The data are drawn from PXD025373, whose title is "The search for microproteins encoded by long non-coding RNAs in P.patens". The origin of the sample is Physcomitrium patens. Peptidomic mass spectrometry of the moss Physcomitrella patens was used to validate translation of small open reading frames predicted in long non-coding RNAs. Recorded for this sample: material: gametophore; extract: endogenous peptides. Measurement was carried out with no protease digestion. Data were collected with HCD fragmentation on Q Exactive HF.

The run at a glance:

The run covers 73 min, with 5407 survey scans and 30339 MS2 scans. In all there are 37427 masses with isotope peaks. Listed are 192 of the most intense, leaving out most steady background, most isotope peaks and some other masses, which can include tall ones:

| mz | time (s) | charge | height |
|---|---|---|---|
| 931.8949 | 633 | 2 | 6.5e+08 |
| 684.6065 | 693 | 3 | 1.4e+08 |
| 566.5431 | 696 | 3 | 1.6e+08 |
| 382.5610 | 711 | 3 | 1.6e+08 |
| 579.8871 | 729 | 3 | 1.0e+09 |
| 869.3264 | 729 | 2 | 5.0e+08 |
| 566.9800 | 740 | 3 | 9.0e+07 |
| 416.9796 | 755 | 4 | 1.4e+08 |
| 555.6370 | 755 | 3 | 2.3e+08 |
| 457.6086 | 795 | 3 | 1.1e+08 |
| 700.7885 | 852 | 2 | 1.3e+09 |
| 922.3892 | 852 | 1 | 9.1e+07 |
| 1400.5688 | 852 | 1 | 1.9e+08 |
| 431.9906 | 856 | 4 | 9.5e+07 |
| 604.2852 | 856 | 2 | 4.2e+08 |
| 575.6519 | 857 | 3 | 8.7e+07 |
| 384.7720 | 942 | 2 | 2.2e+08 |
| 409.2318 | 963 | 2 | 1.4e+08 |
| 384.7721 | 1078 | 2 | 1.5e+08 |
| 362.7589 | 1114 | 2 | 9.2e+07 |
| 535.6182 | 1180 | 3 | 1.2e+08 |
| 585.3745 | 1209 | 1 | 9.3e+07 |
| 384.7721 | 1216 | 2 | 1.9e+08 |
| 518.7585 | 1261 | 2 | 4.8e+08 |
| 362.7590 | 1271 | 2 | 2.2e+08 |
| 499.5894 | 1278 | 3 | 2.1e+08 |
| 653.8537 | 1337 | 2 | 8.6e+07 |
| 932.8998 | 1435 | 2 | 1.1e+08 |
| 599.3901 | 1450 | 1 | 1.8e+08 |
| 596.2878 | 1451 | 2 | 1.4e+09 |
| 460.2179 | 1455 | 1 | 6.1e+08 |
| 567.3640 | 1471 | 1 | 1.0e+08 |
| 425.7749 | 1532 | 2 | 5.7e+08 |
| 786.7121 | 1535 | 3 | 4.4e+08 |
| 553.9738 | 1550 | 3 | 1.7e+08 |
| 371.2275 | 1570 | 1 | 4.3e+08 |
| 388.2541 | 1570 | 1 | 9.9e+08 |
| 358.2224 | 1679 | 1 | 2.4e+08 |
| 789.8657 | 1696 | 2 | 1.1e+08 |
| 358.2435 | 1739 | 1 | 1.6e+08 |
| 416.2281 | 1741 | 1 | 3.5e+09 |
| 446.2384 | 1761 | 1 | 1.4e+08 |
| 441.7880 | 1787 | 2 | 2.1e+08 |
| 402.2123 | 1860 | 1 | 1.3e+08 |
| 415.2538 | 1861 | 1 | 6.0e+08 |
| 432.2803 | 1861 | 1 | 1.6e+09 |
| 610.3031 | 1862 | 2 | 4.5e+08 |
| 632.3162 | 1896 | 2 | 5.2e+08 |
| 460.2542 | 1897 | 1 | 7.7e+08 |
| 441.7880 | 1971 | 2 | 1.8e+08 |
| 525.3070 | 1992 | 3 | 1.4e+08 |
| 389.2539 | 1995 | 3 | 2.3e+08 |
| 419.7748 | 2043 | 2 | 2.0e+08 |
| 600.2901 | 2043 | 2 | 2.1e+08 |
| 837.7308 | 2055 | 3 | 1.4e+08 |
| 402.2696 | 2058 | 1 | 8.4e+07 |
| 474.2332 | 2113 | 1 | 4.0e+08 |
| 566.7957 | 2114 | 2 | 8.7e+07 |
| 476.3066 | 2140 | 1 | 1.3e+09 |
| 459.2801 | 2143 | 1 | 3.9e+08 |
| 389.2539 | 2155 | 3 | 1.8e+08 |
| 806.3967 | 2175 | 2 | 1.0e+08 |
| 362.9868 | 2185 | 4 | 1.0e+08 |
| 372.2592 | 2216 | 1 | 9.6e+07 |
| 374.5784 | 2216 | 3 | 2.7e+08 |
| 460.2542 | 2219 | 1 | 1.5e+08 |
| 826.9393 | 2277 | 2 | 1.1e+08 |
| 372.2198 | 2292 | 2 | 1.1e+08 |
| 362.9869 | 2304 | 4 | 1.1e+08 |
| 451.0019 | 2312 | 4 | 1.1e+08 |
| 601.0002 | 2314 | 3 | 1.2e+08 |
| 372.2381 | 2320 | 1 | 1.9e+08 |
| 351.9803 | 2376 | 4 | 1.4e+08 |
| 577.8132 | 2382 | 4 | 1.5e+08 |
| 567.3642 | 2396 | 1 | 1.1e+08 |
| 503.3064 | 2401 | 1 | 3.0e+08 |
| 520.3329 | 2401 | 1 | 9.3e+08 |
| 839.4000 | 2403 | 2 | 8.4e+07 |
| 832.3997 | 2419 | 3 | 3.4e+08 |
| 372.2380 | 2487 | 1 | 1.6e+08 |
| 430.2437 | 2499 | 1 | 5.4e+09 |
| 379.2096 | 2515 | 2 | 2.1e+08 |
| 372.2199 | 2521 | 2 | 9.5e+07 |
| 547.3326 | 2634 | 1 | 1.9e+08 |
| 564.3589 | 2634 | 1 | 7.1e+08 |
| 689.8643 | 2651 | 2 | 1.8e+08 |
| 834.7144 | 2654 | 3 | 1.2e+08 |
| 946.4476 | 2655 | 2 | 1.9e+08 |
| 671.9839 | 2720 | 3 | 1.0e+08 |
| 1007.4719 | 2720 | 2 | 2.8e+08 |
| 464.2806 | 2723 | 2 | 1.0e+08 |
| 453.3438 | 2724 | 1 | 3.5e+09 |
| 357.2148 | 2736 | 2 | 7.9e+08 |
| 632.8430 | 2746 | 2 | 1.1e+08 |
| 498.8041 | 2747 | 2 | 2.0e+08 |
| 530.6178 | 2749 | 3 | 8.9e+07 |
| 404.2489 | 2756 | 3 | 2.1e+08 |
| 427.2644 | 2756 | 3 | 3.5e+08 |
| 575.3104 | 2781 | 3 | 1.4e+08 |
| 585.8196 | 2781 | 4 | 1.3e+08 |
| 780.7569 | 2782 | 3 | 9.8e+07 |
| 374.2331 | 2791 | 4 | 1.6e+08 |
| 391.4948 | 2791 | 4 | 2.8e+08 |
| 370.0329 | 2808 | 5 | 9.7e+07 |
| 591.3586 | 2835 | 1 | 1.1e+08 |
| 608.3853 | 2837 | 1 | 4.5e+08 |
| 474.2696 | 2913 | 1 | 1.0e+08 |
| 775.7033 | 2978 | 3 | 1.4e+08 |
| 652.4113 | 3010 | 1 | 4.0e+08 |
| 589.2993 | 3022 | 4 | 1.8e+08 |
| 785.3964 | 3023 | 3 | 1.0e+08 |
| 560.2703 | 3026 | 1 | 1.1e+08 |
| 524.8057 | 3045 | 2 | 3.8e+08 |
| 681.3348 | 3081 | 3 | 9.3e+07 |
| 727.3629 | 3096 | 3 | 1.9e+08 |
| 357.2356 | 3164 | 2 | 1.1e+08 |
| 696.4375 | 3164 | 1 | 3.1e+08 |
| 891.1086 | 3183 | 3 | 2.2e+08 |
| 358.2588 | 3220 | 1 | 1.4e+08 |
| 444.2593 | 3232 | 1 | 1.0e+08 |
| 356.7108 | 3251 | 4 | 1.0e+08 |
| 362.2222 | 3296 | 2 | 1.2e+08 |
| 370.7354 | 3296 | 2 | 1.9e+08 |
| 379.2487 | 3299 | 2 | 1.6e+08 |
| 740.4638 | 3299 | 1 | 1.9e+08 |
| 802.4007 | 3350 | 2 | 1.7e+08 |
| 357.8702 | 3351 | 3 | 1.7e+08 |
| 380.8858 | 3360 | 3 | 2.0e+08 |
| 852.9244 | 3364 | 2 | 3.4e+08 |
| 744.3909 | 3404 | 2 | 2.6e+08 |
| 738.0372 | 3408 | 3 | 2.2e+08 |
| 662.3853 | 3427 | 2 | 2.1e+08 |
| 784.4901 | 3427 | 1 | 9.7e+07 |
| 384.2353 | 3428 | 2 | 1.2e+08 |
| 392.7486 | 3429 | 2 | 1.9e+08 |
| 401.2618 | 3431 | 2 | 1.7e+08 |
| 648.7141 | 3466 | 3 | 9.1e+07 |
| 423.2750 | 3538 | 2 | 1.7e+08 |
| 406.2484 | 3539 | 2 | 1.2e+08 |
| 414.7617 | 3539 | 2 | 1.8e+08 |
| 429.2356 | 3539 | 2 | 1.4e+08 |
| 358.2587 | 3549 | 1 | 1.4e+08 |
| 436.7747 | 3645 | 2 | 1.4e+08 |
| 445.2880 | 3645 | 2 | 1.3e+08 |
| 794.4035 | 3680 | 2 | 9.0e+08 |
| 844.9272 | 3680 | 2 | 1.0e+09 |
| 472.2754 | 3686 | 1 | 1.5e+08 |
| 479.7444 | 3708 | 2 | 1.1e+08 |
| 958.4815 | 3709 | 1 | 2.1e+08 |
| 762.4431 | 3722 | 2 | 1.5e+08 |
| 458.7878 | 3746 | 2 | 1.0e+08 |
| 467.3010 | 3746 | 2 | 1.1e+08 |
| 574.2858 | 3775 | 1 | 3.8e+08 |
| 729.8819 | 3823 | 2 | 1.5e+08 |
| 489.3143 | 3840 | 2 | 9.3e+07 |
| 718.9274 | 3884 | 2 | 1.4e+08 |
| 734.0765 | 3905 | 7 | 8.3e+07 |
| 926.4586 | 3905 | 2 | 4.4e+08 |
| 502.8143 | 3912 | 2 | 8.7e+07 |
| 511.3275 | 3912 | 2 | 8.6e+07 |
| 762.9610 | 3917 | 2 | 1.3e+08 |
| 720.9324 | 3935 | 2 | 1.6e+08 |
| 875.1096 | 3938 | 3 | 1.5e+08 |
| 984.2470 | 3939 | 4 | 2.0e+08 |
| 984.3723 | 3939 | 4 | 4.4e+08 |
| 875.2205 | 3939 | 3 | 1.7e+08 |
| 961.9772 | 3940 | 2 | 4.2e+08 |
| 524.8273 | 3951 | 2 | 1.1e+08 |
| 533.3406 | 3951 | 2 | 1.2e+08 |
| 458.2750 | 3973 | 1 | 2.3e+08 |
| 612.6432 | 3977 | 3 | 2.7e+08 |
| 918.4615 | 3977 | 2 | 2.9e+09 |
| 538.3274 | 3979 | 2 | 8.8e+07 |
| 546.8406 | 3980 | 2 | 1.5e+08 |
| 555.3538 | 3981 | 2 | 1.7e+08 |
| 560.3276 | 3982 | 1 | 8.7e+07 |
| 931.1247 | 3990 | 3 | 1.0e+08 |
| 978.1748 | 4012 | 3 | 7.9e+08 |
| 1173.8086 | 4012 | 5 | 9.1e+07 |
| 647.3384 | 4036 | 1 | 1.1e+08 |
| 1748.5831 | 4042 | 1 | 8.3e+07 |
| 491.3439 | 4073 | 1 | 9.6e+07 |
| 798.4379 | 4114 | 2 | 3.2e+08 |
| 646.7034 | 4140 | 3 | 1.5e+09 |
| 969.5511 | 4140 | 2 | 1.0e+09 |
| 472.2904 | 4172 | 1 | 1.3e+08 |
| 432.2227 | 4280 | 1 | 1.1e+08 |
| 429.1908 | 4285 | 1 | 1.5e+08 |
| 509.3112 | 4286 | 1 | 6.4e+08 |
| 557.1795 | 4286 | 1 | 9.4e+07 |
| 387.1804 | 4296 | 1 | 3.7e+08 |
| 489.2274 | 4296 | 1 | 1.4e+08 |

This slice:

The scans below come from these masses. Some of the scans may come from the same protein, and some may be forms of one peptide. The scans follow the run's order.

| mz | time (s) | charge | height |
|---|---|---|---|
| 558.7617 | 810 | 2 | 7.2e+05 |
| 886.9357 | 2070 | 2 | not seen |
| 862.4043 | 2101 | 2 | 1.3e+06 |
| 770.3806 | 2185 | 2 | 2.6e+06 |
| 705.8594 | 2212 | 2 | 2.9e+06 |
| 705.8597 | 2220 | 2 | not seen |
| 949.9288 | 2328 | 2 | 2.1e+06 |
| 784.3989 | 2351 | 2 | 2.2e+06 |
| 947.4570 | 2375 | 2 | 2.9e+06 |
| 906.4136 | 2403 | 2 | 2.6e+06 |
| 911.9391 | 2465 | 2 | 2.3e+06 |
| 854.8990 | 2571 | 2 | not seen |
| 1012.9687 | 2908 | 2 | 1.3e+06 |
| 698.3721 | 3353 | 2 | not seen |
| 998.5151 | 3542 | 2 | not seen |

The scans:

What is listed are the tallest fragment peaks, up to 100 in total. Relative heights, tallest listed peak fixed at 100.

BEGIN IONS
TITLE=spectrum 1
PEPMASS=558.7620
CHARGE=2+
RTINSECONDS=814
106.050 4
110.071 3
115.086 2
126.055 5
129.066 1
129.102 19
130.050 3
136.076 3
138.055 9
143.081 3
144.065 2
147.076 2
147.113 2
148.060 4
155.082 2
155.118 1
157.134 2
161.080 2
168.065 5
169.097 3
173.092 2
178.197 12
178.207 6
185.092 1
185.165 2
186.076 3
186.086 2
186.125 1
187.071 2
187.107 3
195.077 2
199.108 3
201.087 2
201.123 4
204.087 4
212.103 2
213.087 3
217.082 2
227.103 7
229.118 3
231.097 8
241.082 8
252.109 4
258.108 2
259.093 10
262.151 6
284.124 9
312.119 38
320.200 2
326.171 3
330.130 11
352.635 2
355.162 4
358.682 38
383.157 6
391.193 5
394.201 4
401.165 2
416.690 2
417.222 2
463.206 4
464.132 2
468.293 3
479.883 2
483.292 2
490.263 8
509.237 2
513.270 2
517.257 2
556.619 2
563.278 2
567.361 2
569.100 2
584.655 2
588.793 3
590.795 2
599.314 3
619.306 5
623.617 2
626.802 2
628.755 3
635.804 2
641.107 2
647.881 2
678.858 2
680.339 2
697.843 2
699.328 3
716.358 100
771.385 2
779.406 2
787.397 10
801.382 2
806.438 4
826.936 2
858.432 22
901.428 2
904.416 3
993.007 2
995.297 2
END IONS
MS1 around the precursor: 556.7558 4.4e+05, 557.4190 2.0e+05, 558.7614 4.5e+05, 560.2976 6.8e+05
Identified fragments:
262.151	y2+ +SR
391.193	y3+ +E
490.263	y4+ +V
619.306	y5+ +E
716.358	y6+ +P
358.682	y6++
787.397	y7+ +A
394.201	y7++
858.432	y8+ +A
259.093	b2+ +EE
330.130	b3+ +A
401.165	b4+ +A
699.328	y6-NH3+
241.082	b2-H2O+
312.119	b3-H2O+
383.157	b4-H2O+
231.097	a2+
115.086	int(AA-CO)
143.081	int(AA)
169.097	int(AP)
173.092	int(EA-CO)
199.108	int(PE-CO)
201.087	int(EA)
201.123	int(EV-CO)
217.082	int(ES)
227.103	int(PE)
229.118	int(EV)
326.171	int(PEV)
Rank 1: EEAAPEVESR 0.98

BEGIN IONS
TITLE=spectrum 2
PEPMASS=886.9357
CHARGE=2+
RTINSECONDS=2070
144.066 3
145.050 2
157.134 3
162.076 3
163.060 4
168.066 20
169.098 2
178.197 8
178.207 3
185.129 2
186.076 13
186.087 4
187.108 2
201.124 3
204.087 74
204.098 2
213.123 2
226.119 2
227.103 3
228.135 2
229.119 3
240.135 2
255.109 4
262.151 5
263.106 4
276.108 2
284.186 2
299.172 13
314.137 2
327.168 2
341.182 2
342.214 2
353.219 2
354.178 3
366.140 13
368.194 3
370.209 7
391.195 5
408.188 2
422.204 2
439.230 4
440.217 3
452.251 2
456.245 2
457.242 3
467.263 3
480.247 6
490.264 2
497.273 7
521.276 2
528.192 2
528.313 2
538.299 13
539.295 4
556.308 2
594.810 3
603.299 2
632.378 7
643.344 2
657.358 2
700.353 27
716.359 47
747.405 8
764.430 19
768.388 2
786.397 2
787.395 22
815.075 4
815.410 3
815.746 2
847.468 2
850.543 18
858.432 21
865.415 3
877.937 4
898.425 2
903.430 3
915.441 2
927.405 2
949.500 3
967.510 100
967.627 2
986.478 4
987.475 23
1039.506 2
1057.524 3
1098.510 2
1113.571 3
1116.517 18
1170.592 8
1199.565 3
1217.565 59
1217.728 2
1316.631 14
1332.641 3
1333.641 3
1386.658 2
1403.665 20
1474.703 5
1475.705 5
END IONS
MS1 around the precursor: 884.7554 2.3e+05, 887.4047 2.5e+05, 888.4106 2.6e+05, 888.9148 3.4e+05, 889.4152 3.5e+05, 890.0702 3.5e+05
Relative to scan 1, the neutral mass is about 656.35 Da heavier. The peaks in common include that scan's y2+, y3+, y4+, y6+, y7+ and y8+. Shifted by that mass: that scan's b2+ to 915.441 (b9+ here), b3+ to 986.478 (b10+ here), b4+ to 1057.524 (b11+ here).
Identified fragments:
262.151	y2+ +SR
391.195	y3+ +E
490.264	y4+ +V
716.359	y6+ +PE
787.395	y7+ +A
858.432	y8+ +A
987.475	y9+ +E
1116.517	y10+ +E
1217.565	y11+ +T
1316.631	y12+ +V
1403.665	y13+ +S
1474.703	y14+ +A
185.129	b2+ +AL
299.172	b3+ +N
370.209	b4+ +A
457.242	b5+ +S
556.308	b6+ +V
657.358	b7+ +T
786.397	b8+ +E
915.441	b9+ +E
986.478	b10+ +A
1057.524	b11+ +A
1098.510	y10-H2O+
1199.565	y11-H2O+
439.230	b5-H2O+
440.217	b5-NH3+
538.299	b6-H2O+
768.388	b8-H2O+
1039.506	b11-H2O+
157.134	a2+
342.214	a4+
528.313	a6+
877.937	parent-H2O++
169.098	int(AP)
186.087	int(NA)
187.108	int(SV)
201.124	int(VT)
227.103	int(PE)
228.135	int(LN)
229.119	int(EV)
240.135	int(AAP)
1475.705	y14+ isotope
Rank 1: ALNASVTEEAAPEVESR 0.99

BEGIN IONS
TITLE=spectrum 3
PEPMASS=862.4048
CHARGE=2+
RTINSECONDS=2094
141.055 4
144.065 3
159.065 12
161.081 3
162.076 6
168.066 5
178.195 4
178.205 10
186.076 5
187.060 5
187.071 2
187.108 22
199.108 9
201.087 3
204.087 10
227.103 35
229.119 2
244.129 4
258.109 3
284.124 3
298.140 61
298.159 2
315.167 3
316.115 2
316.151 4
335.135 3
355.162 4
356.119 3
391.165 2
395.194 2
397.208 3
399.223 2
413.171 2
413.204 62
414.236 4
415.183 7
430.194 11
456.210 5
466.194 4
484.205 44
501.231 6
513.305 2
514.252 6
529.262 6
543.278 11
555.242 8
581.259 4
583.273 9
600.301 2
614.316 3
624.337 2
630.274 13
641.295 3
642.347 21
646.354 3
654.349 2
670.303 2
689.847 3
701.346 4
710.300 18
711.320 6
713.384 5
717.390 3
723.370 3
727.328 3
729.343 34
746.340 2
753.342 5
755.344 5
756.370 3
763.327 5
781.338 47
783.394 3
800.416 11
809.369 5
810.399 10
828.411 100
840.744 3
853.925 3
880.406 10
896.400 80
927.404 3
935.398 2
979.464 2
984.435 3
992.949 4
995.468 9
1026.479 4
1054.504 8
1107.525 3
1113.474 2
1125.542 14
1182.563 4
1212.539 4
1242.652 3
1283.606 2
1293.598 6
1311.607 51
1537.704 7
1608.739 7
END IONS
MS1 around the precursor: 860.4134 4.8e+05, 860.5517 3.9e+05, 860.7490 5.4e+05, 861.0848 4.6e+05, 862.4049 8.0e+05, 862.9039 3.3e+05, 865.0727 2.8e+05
Identified fragments:
187.108	y2+ +AP
316.151	y3+ +E
413.204	y4+ +P
670.303	y7+ +AGE
896.400	y9+ +PE
995.468	y10+ +V
187.071	b2+ +DA
315.167	b3+ +K
430.194	b4+ +D
501.231	b5+ +A
630.274	b6+ +E
729.343	b7+ +V
828.411	b8+ +V
1054.504	b10+ +PE
1125.542	b11+ +A
1182.563	b12+ +G
1311.607	b13+ +E
1537.704	b15+ +PE
1608.739	b16+ +A
395.194	y4-H2O+
581.259	y6-H2O+
781.338	y8-H2O+
298.140	b3-NH3+
413.171	b4-NH3+
484.205	b5-NH3+
810.399	b8-H2O+
1107.525	b11-H2O+
583.273	b12-NH3++
1293.598	b13-H2O+
701.346	a7+
800.416	a8+
1283.606	a13+
199.108	int(PE-CO)
201.087	int(AE)
227.103	int(PE)
229.119	int(EV)
244.129	int(KD)
258.109	int(EAG)
284.124	int(GEP)
316.115	int(DAE)
355.162	int(PEAG)
397.208	int(VPEA)
399.223	int(AEVV)
415.183	int(DAEV)
Rank 1: DAKDAEVVPEAGEPEAP 0.99

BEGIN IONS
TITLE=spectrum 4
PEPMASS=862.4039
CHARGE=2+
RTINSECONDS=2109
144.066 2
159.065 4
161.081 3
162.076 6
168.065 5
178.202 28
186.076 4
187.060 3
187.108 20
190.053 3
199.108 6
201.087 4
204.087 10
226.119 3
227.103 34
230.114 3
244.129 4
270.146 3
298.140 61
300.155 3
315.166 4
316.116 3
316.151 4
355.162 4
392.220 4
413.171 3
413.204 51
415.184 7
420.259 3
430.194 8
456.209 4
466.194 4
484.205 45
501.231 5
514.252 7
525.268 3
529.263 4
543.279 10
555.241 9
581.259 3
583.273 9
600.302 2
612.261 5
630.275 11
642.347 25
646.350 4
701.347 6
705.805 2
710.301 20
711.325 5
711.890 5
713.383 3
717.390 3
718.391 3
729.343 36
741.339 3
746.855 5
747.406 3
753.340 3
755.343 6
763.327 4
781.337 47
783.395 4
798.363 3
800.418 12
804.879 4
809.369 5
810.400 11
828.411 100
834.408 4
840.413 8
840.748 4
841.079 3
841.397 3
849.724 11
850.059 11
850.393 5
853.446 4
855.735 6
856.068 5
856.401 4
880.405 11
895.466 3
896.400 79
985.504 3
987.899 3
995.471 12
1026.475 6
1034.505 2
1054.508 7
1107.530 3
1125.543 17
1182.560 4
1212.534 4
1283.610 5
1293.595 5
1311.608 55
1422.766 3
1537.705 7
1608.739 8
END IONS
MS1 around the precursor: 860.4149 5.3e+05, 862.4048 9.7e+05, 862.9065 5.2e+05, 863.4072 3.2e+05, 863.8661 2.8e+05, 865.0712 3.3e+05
Same precursor as scan 3 and at about the same time. The peaks in common include scan 3's b13+, b15+, b16+, y2+, y3+, y4+, y9+ and y10+.
Identified fragments:
187.108	y2+ +AP
316.151	y3+ +E
413.204	y4+ +P
896.400	y9+
995.471	y10+ +V
315.166	b3+ +DAK
430.194	b4+ +D
501.231	b5+ +A
630.275	b6+ +E
729.343	b7+ +V
828.411	b8+ +V
1054.508	b10+ +PE
1125.543	b11+ +A
1182.560	b12+ +G
1311.608	b13+ +E
1537.705	b15+ +PE
1608.739	b16+ +A
804.879	b16++
581.259	y6-H2O+
781.337	y8-H2O+
298.140	b3-NH3+
413.171	b4-NH3+
484.205	b5-NH3+
612.261	b6-H2O+
711.325	b7-H2O+
810.400	b8-H2O+
1107.530	b11-H2O+
583.273	b12-NH3++
1293.595	b13-H2O+
701.347	a7+
800.418	a8+
1283.610	a13+
199.108	int(PE-CO)
201.087	int(AE)
227.103	int(PE)
244.129	int(KD)
300.155	int(AEV)
316.116	int(DAE)
355.162	int(PEAG)
415.184	int(DAEV)
Rank 1: DAKDAEVVPEAGEPEAP 0.98

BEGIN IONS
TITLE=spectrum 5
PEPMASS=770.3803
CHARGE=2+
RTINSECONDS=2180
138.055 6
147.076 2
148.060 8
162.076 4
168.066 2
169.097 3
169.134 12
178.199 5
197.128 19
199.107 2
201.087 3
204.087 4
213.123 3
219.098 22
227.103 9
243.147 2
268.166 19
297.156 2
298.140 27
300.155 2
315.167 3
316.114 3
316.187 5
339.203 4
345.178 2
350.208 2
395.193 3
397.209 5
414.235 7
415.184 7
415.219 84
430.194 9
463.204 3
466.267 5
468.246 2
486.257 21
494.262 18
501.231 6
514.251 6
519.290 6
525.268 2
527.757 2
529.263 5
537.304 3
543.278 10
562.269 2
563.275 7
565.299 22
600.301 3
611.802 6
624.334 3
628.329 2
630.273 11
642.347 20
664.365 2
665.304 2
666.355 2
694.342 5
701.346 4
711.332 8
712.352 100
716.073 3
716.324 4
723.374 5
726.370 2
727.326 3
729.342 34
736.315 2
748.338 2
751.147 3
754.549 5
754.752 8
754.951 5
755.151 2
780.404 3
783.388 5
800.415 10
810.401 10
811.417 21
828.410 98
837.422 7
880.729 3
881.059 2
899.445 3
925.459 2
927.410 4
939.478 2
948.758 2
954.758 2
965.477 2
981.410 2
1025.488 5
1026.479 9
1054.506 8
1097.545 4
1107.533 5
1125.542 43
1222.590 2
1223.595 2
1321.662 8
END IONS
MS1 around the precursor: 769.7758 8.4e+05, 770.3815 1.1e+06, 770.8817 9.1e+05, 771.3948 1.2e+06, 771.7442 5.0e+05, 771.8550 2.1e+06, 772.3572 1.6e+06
Identified fragments:
148.060	y1+ +E
219.098	y2+ +A
415.219	y4+ +PV
486.257	y5+ +A
712.352	y7+ +PE
811.417	y8+ +V
315.167	b3+ +DAK
430.194	b4+ +D
501.231	b5+ +A
630.273	b6+ +E
729.342	b7+ +V
828.410	b8+ +V
925.459	b9+ +P
1054.506	b10+ +E
527.757	b10++
1125.542	b11+ +A
563.275	b11++
1222.590	b12+ +P
611.802	b12++
1321.662	b13+ +V
201.087	y2-H2O+
300.155	y3-H2O+
397.209	y4-H2O+
468.246	y5-H2O+
694.342	y7-H2O+
297.156	b3-H2O+
298.140	b3-NH3+
711.332	b7-H2O+
810.401	b8-H2O+
1107.533	b11-H2O+
701.346	a7+
800.415	a8+
1097.545	a11+
169.097	int(AP)
169.134	int(VP-CO)
197.128	int(VP)
199.107	int(PE-CO)
227.103	int(PE)
268.166	int(APV)
316.114	int(DAE)
339.203	int(APVA)
395.193	int(PEAP)
415.184	int(DAEV)
494.262	int(PEAPV)
565.299	int(PEAPVA)
1223.595	b12+ isotope
Rank 1: DAKDAEVVPEAPVAE 0.99

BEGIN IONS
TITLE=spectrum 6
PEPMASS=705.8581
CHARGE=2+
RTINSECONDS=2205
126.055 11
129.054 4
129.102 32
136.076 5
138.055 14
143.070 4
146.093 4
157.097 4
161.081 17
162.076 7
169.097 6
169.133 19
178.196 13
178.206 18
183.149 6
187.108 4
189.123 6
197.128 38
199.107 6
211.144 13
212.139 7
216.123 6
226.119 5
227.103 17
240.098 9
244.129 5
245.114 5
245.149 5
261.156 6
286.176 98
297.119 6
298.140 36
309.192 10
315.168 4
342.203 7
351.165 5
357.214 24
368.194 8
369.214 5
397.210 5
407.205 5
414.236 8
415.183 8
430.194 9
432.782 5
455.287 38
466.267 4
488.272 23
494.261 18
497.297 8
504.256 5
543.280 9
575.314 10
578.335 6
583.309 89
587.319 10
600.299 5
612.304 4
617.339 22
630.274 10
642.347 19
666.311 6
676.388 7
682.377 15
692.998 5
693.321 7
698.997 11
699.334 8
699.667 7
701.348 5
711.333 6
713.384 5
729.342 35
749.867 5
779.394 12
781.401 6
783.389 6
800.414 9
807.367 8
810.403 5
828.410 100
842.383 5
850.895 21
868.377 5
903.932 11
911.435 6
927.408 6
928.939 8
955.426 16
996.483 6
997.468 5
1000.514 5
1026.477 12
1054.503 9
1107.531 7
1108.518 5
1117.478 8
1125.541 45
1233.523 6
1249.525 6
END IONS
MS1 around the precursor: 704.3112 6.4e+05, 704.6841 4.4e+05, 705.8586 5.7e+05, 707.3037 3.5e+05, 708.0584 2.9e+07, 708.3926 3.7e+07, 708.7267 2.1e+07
Relative to scan 5, the neutral mass is about 129.04 Da lighter. Recurring here: scan 5's b3+, b4+, b6+, b7+, b8+, b10+ and b11+. Moved by the same mass: that scan's y4+ to 286.176 (y3+ here), y5+ to 357.214 (y4+ here), y7+ to 583.309 (y6+ here), y8+ to 682.377 (y7+ here).
Identified fragments:
189.123	y2+ +VA
286.176	y3+ +P
357.214	y4+ +A
583.309	y6+ +PE
682.377	y7+ +V
315.168	b3+ +DAK
430.194	b4+ +D
630.274	b6+ +AE
729.342	b7+ +V
828.410	b8+ +V
1054.503	b10+ +PE
1125.541	b11+ +A
298.140	b3-NH3+
711.333	b7-H2O+
810.403	b8-H2O+
1107.531	b11-H2O+
1108.518	b11-NH3+
701.348	a7+
800.414	a8+
397.210	int(VPEA)
415.183	int(DAEV)
494.261	int(PEAPV)
Rank 1: DAKDAEVVPEAPVA 0.98

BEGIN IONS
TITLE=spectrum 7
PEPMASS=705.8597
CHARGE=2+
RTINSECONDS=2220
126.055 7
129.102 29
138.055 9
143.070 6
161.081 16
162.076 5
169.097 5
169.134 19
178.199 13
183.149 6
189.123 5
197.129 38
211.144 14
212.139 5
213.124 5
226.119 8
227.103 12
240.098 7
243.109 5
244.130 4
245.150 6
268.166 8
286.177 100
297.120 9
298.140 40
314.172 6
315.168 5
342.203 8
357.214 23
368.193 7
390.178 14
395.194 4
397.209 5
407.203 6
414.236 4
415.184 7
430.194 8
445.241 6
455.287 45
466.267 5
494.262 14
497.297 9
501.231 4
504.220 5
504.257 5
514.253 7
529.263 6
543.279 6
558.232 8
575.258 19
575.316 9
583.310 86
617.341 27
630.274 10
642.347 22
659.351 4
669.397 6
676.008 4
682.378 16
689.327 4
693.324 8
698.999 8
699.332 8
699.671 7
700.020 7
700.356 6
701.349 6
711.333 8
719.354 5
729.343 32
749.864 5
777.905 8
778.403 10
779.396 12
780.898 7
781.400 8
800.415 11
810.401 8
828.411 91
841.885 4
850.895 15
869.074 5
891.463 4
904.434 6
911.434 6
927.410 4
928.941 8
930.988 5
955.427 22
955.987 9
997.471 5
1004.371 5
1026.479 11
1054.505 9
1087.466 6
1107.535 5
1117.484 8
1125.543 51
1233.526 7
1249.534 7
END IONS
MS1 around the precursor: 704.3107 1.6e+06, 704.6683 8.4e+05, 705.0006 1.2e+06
Same precursor as scan 6 and at about the same time. Shared peaks include that scan's b8+, b10+, b11+, y2+, y3+, y4+, y6+ and y7+.
Identified fragments:
189.123	y2+ +VA
286.177	y3+ +P
357.214	y4+ +A
583.310	y6+ +PE
682.378	y7+ +V
315.168	b3+ +DAK
430.194	b4+ +D
501.231	b5+ +A
630.274	b6+ +E
729.343	b7+ +V
828.411	b8+ +V
1054.505	b10+ +PE
1125.543	b11+ +A
268.166	y3-H2O+
298.140	b3-NH3+
711.333	b7-H2O+
810.401	b8-H2O+
1107.535	b11-H2O+
701.349	a7+
800.415	a8+
395.194	int(PEAP)
397.209	int(VPEA)
415.184	int(DAEV)
494.262	int(PEAPV)
Rank 1: DAKDAEVVPEAPVA 0.98

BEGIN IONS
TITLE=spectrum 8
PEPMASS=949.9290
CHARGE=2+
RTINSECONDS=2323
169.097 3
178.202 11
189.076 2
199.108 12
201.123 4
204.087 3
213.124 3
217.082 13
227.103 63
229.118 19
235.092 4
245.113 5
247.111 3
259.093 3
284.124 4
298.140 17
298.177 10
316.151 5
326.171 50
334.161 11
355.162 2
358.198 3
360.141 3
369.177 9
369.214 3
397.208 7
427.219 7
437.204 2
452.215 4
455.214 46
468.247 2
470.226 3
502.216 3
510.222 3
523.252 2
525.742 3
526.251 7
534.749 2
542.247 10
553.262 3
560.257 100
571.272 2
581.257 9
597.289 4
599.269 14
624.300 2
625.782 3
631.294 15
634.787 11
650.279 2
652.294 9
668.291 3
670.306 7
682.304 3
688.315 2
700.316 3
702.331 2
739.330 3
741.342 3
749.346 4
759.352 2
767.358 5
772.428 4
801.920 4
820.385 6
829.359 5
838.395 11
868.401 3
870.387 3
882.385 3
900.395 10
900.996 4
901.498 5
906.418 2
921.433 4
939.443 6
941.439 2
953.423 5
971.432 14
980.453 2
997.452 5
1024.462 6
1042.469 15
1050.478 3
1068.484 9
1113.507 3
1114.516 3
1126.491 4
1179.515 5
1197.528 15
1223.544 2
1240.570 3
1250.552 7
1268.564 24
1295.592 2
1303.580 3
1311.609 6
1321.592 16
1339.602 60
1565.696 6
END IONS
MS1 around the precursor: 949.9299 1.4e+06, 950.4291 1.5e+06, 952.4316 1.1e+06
Identified fragments:
235.092	y2+ +ES
334.161	y3+ +V
560.257	y5+ +PE
631.294	y6+ +A
702.331	y7+ +A
169.097	b2+ +AP
298.140	b3+ +E
369.177	b4+ +A
581.257	b6+ +PD
652.294	b7+ +A
739.330	b8+ +S
838.395	b9+ +V
939.443	b10+ +T
1068.484	b11+ +E
1197.528	b12+ +E
1268.564	b13+ +A
1339.602	b14+ +A
1565.696	b16+ +PE
217.082	y2-H2O+
316.151	y3-H2O+
542.247	y5-H2O+
820.385	b9-H2O+
921.433	b10-H2O+
1050.478	b11-H2O+
1179.515	b12-H2O+
1250.552	b13-H2O+
1321.592	b14-H2O+
553.262	a6+
624.300	a7+
1240.570	a13+
1311.609	a14+
199.108	int(PE-CO)
201.123	int(VT)
227.103	int(PE)
229.118	int(EV)
259.093	int(EE)
284.124	int(APD)
326.171	int(PEV)
355.162	int(APDA)
360.141	int(TEE)
397.208	int(APEV)
455.214	int(PEVE)
470.226	int(PDASV)
510.222	int(PEAPD)
571.272	int(PDASVT)
Rank 1: APEAPDASVTEEAAPEVES 0.99

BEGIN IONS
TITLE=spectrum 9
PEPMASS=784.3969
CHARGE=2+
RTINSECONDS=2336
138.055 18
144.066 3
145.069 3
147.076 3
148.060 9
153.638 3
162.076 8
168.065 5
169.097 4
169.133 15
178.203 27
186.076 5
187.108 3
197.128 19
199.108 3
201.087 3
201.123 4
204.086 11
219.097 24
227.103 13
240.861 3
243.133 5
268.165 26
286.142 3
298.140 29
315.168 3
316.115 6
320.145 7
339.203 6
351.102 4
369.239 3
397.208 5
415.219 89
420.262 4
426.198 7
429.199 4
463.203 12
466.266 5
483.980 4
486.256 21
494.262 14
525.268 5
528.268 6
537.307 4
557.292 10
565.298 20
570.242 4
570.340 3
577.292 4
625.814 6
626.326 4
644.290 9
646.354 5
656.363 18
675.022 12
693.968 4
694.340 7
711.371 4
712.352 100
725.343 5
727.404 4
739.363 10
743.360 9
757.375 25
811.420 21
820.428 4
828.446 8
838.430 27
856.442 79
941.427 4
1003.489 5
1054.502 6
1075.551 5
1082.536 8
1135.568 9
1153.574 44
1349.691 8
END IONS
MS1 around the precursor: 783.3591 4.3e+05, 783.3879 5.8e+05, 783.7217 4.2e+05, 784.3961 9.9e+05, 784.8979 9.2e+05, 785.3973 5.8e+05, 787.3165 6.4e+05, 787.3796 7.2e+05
Identified fragments:
148.060	y1+ +E
219.097	y2+ +A
415.219	y4+ +PV
486.256	y5+ +A
712.352	y7+ +PE
811.420	y8+ +V
201.087	b2+ +EA
644.290	b6+
757.375	b7+ +I
856.442	b8+ +V
1082.536	b10+ +PE
1153.574	b11+ +A
577.292	b11++
625.814	b12++ +P
1349.691	b13+ +V
397.208	y4-H2O+
694.340	y7-H2O+
426.198	b4-H2O+
739.363	b7-H2O+
838.430	b8-H2O+
1135.568	b11-H2O+
828.446	a8+
169.097	int(AP)
169.133	int(VP-CO)
197.128	int(VP)
199.108	int(PE-CO)
227.103	int(PE)
243.133	int(EI)
268.165	int(APV)
298.140	int(PEA)
315.168	int(AKD)
316.115	int(DAE)
339.203	int(APVA)
429.199	int(DAEI)
494.262	int(PEAPV)
565.298	int(PEAPVA)
Rank 1: EAKDAEIVPEAPVAE 0.99

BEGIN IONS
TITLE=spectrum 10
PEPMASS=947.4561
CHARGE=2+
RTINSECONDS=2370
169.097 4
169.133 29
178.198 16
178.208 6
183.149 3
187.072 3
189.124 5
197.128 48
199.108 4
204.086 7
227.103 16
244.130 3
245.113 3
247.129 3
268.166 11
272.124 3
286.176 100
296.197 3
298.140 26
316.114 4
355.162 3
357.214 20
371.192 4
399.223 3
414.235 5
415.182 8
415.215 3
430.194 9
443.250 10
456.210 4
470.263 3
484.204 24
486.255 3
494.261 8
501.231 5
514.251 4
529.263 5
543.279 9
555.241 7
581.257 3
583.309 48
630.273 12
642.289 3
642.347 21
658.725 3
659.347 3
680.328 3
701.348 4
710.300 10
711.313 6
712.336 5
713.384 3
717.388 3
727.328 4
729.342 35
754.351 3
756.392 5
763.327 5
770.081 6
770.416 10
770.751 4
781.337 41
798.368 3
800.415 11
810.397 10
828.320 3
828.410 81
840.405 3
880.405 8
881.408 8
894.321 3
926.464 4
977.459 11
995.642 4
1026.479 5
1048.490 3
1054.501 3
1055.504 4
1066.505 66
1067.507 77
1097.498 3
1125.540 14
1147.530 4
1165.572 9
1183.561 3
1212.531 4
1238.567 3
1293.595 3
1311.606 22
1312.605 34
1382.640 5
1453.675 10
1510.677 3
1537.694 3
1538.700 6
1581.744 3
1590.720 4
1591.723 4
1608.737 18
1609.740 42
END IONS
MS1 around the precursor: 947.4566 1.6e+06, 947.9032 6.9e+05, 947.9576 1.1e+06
Compared with scan 3, the neutral mass is about 170.10 Da heavier. Shared peaks include scan 3's b6+, b7+, b8+, b10+, b11+, b13+, b15+ and b16+. Moved by the same mass: scan 3's y2+ to 357.214 (y4+ here), y3+ to 486.255 (y5+ here), y4+ to 583.309 (y6+ here), y7+ to 840.405 (y9+ here), y9+ to 1066.505 (y11+ here).
Identified fragments:
189.124	y2+ +VA
286.176	y3+ +P
357.214	y4+ +A
486.255	y5+ +E
583.309	y6+ +P
840.405	y9+ +AGE
1066.505	y11+ +PE
1165.572	y12+ +V
187.072	b2+ +DA
430.194	b4+ +KD
501.231	b5+ +A
630.273	b6+ +E
729.342	b7+ +V
828.410	b8+ +V
1054.501	b10+ +PE
1125.540	b11+ +A
1311.606	b13+ +GE
1537.694	b15+ +PE
1608.737	b16+ +A
268.166	y3-H2O+
1048.490	y11-H2O+
298.140	b3-NH3+
484.204	b5-NH3+
810.397	b8-H2O+
1293.595	b13-H2O+
1590.720	b16-H2O+
1591.723	b16-NH3+
701.348	a7+
800.415	a8+
169.097	int(AP)
169.133	int(VP-CO)
197.128	int(VP)
199.108	int(PE-CO)
227.103	int(PE)
244.130	int(KD)
296.197	int(VVP)
316.114	int(DAE)
355.162	int(PEAG)
399.223	int(AEVV)
415.182	int(DAEV)
494.261	int(PEAPV)
581.257	int(PEAGEP)
1055.504	b10+ isotope
1067.507	y11+ isotope
1312.605	b13+ isotope
1538.700	b15+ isotope
Rank 1: DAKDAEVVPEAGEPEAPVA 0.99

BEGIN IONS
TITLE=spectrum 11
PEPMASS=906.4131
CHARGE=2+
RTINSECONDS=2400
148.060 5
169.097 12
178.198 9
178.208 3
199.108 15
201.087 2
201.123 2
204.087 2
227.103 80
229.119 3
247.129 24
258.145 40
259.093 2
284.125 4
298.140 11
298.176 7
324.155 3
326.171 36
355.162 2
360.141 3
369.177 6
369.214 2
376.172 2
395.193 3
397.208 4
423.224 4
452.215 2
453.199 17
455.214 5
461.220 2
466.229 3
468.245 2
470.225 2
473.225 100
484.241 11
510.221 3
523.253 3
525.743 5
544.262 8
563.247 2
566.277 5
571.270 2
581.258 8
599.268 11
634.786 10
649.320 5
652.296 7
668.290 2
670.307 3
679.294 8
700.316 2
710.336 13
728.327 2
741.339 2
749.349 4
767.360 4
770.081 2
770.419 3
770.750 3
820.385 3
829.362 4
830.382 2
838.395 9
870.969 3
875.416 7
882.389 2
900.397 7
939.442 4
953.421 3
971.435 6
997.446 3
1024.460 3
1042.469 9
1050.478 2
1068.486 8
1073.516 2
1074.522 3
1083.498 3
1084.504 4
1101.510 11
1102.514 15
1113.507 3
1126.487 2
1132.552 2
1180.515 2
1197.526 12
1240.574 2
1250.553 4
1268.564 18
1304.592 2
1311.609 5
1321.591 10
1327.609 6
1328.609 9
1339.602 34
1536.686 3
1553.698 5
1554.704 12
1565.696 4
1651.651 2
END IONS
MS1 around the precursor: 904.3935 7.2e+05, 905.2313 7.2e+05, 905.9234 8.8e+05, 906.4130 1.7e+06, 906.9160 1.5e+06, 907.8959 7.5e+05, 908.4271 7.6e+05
Against scan 8, this peptide measures about 87.03 Da lighter. Recurring here: that scan's b7+, b9+, b10+, b11+, b12+, b13+, b14+ and b16+. Shifted by that mass: that scan's y2+ to 148.060 (y1+ here), y3+ to 247.129 (y2+ here), y5+ to 473.225 (y4+ here), y6+ to 544.262 (y5+ here).
Identified fragments:
148.060	y1+ +E
247.129	y2+ +V
376.172	y3+ +E
473.225	y4+ +P
544.262	y5+ +A
169.097	b2+ +AP
298.140	b3+ +E
369.177	b4+ +A
466.229	b5+ +P
581.258	b6+ +D
652.296	b7+ +A
838.395	b9+ +SV
939.442	b10+ +T
1068.486	b11+ +E
1197.526	b12+ +E
1268.564	b13+ +A
1339.602	b14+ +A
1565.696	b16+ +PE
229.119	y2-H2O+
455.214	y4-H2O+
563.247	b6-H2O+
820.385	b9-H2O+
1050.478	b11-H2O+
1250.553	b13-H2O+
1321.591	b14-H2O+
1240.574	a13+
1311.609	a14+
258.145	int(ASV)
284.125	int(APD)
326.171	int(PEV)
355.162	int(APDA)
360.141	int(TEE)
395.193	int(PEAP)
397.208	int(APEV)
470.225	int(PDASV)
510.221	int(PEAPD)
571.270	int(PDASVT)
Rank 1: APEAPDASVTEEAAPEVE 0.98

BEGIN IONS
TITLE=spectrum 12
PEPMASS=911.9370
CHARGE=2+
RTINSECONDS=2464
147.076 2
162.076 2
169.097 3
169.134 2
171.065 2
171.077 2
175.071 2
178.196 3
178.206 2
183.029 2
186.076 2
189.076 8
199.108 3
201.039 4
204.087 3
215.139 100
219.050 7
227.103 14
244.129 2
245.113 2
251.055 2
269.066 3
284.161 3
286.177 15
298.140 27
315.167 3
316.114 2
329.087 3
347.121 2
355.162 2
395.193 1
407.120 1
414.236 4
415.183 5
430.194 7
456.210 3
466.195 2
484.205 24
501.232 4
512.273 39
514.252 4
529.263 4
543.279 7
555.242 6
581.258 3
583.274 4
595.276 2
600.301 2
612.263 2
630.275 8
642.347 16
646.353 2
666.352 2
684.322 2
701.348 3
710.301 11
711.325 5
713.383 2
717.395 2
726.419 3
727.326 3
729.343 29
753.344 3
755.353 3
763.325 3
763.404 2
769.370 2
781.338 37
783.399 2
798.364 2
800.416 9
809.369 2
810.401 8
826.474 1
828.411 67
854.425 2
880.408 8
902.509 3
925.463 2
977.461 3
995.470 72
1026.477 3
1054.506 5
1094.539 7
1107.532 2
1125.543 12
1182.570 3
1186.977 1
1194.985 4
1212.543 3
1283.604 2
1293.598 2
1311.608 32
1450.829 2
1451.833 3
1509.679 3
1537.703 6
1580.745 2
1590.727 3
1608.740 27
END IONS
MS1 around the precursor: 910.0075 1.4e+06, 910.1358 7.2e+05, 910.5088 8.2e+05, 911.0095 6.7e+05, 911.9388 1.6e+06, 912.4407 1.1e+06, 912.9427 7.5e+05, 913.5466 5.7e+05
Compared with scan 10, this peptide measures about 71.04 Da lighter. The peaks in common include that scan's b6+, b7+, b8+, b10+, b11+, b13+, b15+ and b16+. Moved by the same mass: scan 10's y3+ to 215.139 (y2+ here), y4+ to 286.177 (y3+ here), y6+ to 512.273 (y5+ here), y9+ to 769.370 (y8+ here), y11+ to 995.470 (y10+ here).
Identified fragments:
215.139	y2+ +PV
286.177	y3+ +A
512.273	y5+ +PE
769.370	y8+ +AGE
995.470	y10+ +PE
1094.539	y11+ +V
854.425	y17++
315.167	b3+ +DAK
430.194	b4+ +D
501.232	b5+ +A
630.275	b6+ +E
729.343	b7+ +V
828.411	b8+ +V
925.463	b9+ +P
1054.506	b10+ +E
1125.543	b11+ +A
1182.570	b12+ +G
1311.608	b13+ +E
1537.703	b15+ +PE
1608.740	b16+ +A
880.408	y9-H2O+
977.461	y10-H2O+
298.140	b3-NH3+
484.205	b5-NH3+
612.263	b6-H2O+
711.325	b7-H2O+
810.401	b8-H2O+
1107.532	b11-H2O+
583.274	b12-NH3++
1293.598	b13-H2O+
1590.727	b16-H2O+
701.348	a7+
800.416	a8+
1580.745	a16+
169.097	int(AP)
199.108	int(PE-CO)
227.103	int(PE)
244.129	int(KD)
316.114	int(DAE)
355.162	int(PEAG)
395.193	int(PEAP)
415.183	int(DAEV)
581.258	int(PEAGEP)
Rank 1: DAKDAEVVPEAGEPEAPV 0.99

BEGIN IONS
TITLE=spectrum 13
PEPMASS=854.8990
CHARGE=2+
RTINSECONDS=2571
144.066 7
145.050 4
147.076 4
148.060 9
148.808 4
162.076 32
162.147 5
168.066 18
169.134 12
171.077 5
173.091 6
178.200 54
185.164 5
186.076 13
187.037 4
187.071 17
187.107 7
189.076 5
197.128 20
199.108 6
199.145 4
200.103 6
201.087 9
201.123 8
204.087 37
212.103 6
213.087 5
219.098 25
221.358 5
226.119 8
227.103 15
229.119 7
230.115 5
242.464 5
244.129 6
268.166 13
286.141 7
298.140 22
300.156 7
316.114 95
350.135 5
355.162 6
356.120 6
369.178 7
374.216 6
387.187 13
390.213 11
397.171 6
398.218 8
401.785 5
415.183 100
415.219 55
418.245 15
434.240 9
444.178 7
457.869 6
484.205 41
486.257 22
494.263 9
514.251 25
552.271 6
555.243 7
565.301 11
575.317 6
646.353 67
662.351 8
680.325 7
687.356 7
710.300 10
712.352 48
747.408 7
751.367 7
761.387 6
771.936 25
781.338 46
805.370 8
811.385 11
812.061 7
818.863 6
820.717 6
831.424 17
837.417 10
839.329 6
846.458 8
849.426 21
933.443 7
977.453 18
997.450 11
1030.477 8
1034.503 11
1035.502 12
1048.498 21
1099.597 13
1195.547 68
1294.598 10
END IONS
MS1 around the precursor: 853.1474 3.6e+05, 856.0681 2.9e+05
Identified fragments:
148.060	y1+ +E
219.098	y2+ +A
415.219	y4+ +PV
486.257	y5+ +A
712.352	y7+ +PE
1195.547	y12+
187.071	b2+ +DA
316.114	b3+ +E
415.183	b4+ +V
514.251	b5+ +V
811.385	b8+ +PEA
997.450	b10+ +GE
201.087	y2-H2O+
300.156	y3-H2O+
397.171	b4-H2O+
387.187	a4+
268.166	int(APV)
298.140	int(PEA)
355.162	int(PEAG)
484.205	int(PEAGE)
494.263	int(PEAPV)
565.301	int(PEAPVA)
Rank 1: DAEVVPEAGEPEAPVAE 0.99

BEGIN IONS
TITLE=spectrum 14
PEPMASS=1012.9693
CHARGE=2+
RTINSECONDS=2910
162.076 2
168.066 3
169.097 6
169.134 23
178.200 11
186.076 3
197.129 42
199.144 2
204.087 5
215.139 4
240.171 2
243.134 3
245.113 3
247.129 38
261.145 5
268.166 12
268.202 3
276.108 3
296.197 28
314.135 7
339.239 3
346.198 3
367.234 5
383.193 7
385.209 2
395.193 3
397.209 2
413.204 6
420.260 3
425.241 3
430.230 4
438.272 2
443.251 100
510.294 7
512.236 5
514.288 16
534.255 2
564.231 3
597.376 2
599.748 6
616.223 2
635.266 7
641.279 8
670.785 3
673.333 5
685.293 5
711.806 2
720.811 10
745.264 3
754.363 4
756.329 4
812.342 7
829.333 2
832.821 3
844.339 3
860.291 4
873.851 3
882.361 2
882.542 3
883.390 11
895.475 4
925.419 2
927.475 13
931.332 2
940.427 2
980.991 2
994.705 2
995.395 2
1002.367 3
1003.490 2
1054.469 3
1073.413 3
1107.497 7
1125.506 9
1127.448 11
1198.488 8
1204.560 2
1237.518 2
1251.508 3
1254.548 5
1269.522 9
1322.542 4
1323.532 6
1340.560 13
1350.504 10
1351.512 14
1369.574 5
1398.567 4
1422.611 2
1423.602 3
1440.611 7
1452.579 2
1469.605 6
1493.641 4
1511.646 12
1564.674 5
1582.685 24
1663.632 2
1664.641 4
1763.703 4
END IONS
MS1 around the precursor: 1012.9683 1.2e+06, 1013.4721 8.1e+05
Identified fragments:
247.129	y2+ +VE
346.198	y3+ +V
443.251	y4+ +P
514.288	y5+ +A
243.134	b2+ +EI
510.294	b5+ +PAV
754.363	b7+ +DE
940.427	b9+ +EG
1054.469	b10+ +N
1125.506	b11+ +A
1254.548	b12+ +E
1369.574	b13+ +D
1440.611	b14+ +A
1511.646	b15+ +A
1582.685	b16+ +A
425.241	y4-H2O+
1107.497	b11-H2O+
1237.518	b12-NH3+
1422.611	b14-H2O+
1493.641	b15-H2O+
1564.674	b16-H2O+
215.139	a2+
268.166	int(PAV)
296.197	int(PVV)
367.234	int(APVV)
383.193	int(PAVD)
512.236	int(PAVDE)
641.279	int(PAVDEE)
Rank 1: EIPAVDEEGNAEDAAAPVVE 0.99

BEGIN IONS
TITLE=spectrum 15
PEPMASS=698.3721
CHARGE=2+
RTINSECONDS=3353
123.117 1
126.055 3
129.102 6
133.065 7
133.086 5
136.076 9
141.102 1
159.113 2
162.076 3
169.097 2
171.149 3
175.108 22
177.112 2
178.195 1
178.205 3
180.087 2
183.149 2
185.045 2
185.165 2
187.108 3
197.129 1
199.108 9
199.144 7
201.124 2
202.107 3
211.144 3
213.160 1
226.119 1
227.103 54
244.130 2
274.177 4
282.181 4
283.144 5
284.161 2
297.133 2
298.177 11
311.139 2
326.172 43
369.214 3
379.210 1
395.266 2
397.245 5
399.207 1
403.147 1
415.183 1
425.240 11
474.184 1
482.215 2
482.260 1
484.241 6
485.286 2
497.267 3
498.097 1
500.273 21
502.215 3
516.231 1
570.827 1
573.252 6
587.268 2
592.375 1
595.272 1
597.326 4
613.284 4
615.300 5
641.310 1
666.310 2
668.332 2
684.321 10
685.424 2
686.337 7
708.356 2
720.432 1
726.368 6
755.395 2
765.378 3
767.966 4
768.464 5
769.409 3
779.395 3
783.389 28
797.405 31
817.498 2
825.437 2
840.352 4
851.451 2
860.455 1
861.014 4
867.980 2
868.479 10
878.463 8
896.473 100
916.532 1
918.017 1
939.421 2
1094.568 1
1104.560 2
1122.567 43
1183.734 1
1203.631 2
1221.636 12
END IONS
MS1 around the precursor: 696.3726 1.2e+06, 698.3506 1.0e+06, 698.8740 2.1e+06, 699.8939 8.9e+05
Identified fragments:
175.108	y2+ +VG
274.177	y3+ +V
500.273	y5+ +PE
211.144	b2+ +LP
395.266	b4+ +IA
597.326	b6+ +SD
726.368	b7+ +E
797.405	b8+ +A
896.473	b9+ +V
1122.567	b11+ +PE
1221.636	b12+ +V
482.260	y5-H2O+
708.356	b7-H2O+
779.395	b8-H2O+
878.463	b9-H2O+
1104.560	b11-H2O+
1203.631	b12-H2O+
183.149	a2+
769.409	a8+
868.479	a9+
1094.568	a11+
171.149	int(VV-CO)
197.129	int(VP)
199.108	int(PE-CO)
199.144	int(VV)
227.103	int(PE)
282.181	int(PIA)
326.172	int(VPE)
369.214	int(PIAS)
403.147	int(ASDE)
415.183	int(DEAV)
425.240	int(VPEV)
484.241	int(PIASD)
613.284	int(PIASDE)
Rank 1: LPIASDEAVPEVVG 0.99

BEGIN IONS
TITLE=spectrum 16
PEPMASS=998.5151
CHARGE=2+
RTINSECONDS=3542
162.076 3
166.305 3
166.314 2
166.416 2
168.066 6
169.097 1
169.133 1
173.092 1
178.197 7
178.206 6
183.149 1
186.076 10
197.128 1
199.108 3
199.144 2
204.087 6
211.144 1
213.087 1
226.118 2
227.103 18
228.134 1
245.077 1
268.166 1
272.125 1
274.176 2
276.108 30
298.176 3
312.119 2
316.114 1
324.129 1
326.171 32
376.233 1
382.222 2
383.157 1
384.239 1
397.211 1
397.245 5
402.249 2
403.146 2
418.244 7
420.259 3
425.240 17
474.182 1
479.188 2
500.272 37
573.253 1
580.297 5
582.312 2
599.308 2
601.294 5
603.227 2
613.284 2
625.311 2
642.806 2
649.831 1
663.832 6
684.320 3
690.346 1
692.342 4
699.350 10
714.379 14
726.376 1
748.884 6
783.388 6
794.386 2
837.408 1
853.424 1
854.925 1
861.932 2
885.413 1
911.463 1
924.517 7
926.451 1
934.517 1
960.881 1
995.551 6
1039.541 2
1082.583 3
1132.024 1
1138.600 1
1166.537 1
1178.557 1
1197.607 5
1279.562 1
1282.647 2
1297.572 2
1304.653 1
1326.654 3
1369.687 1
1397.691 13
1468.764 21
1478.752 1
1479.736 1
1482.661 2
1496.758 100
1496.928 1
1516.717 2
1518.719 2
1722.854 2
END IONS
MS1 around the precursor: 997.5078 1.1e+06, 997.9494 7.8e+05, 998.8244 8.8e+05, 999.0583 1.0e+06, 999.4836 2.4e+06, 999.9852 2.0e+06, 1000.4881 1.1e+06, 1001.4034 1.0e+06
Compared with scan 15, this peptide measures about 600.29 Da heavier. Recurring here: that scan's y3+ and y5+. Moved by the same mass: that scan's b4+ to 995.551 (b9+ here), b6+ to 1197.607 (b11+ here), b7+ to 1326.654 (b12+ here), b8+ to 1397.691 (b13+ here), b9+ to 1496.758 (b14+ here).
Identified fragments:
274.176	y3+ +VVG
500.272	y5+ +PE
1282.647	y13+
601.294	b5+
714.379	b6+ +L
924.517	b8+ +PI
995.551	b9+ +A
1082.583	b10+ +S
1197.607	b11+ +D
599.308	b11++
1326.654	b12+ +E
663.832	b12++
1397.691	b13+ +A
699.350	b13++
1496.758	b14+ +V
748.884	b14++
1722.854	b16+ +PE
861.932	b16++
911.463	b17++ +V
690.346	b13-H2O++
1478.752	b14-H2O+
1479.736	b14-NH3+
853.424	b16-NH3++
1369.687	a13+
1468.764	a14+
169.133	int(VP-CO)
183.149	int(LP-CO)
197.128	int(VP)
199.108	int(PE-CO)
199.144	int(VV)
211.144	int(LP)
227.103	int(PE)
245.077	int(DE)
268.166	int(AVP)
316.114	int(DEA)
326.171	int(VPE)
397.211	int(EAVP)
403.146	int(ASDE)
425.240	int(VPEV)
613.284	int(PIASDE)
Rank 1: SREVELPIASDEAVPEVVG 0.99

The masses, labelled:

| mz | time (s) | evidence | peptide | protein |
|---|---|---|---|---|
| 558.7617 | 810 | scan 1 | EEAAPEVESR | Uncharacterized protein (A0A2K1IR35) |
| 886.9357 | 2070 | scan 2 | ALNASVTEEAAPEVESR | Uncharacterized protein (A0A2K1IR35) |
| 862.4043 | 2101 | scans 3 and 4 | DAKDAEVVPEAGEPEAP | Uncharacterized protein (A0A2K1IR35) |
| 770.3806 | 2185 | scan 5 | DAKDAEVVPEAPVAE | Uncharacterized protein (A0A2K1IR35) |
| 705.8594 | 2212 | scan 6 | DAKDAEVVPEAPVA | Uncharacterized protein (A0A2K1IR35) |
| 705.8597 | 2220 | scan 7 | DAKDAEVVPEAPVA | Uncharacterized protein (A0A2K1IR35) |
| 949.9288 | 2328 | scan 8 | APEAPDASVTEEAAPEVES | Uncharacterized protein (A0A2K1IR35) |
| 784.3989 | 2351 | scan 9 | EAKDAEIVPEAPVAE | Uncharacterized protein (A0A2K1IR35) |
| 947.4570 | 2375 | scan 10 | DAKDAEVVPEAGEPEAPVA | Uncharacterized protein (A0A2K1IR35) |
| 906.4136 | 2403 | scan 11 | APEAPDASVTEEAAPEVE | Uncharacterized protein (A0A2K1IR35) |
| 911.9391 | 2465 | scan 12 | DAKDAEVVPEAGEPEAPV | Uncharacterized protein (A0A2K1IR35) |
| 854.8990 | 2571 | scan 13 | DAEVVPEAGEPEAPVAE | Uncharacterized protein (A0A2K1IR35) |
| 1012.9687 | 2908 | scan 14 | EIPAVDEEGNAEDAAAPVVE | Uncharacterized protein (A0A2K1IR35) |
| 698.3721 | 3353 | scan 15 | LPIASDEAVPEVVG | Uncharacterized protein (A0A2K1IR35) |
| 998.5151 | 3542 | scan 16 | SREVELPIASDEAVPEVVG | Uncharacterized protein (A0A2K1IR35) |

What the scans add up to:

- Scans 1, 2, 3, 4, 5, 6, 7, 8, 9, 10, 11, 12, 13, 14, 15 and 16: 14 peptides of Uncharacterized protein (LOC112274277, A0A2K1IR35). These scans cover residues 2158-2194, 2248-2262, 2355-2369, 2462-2481, 2487-2503 and 2553-2572 of its 3761 residues.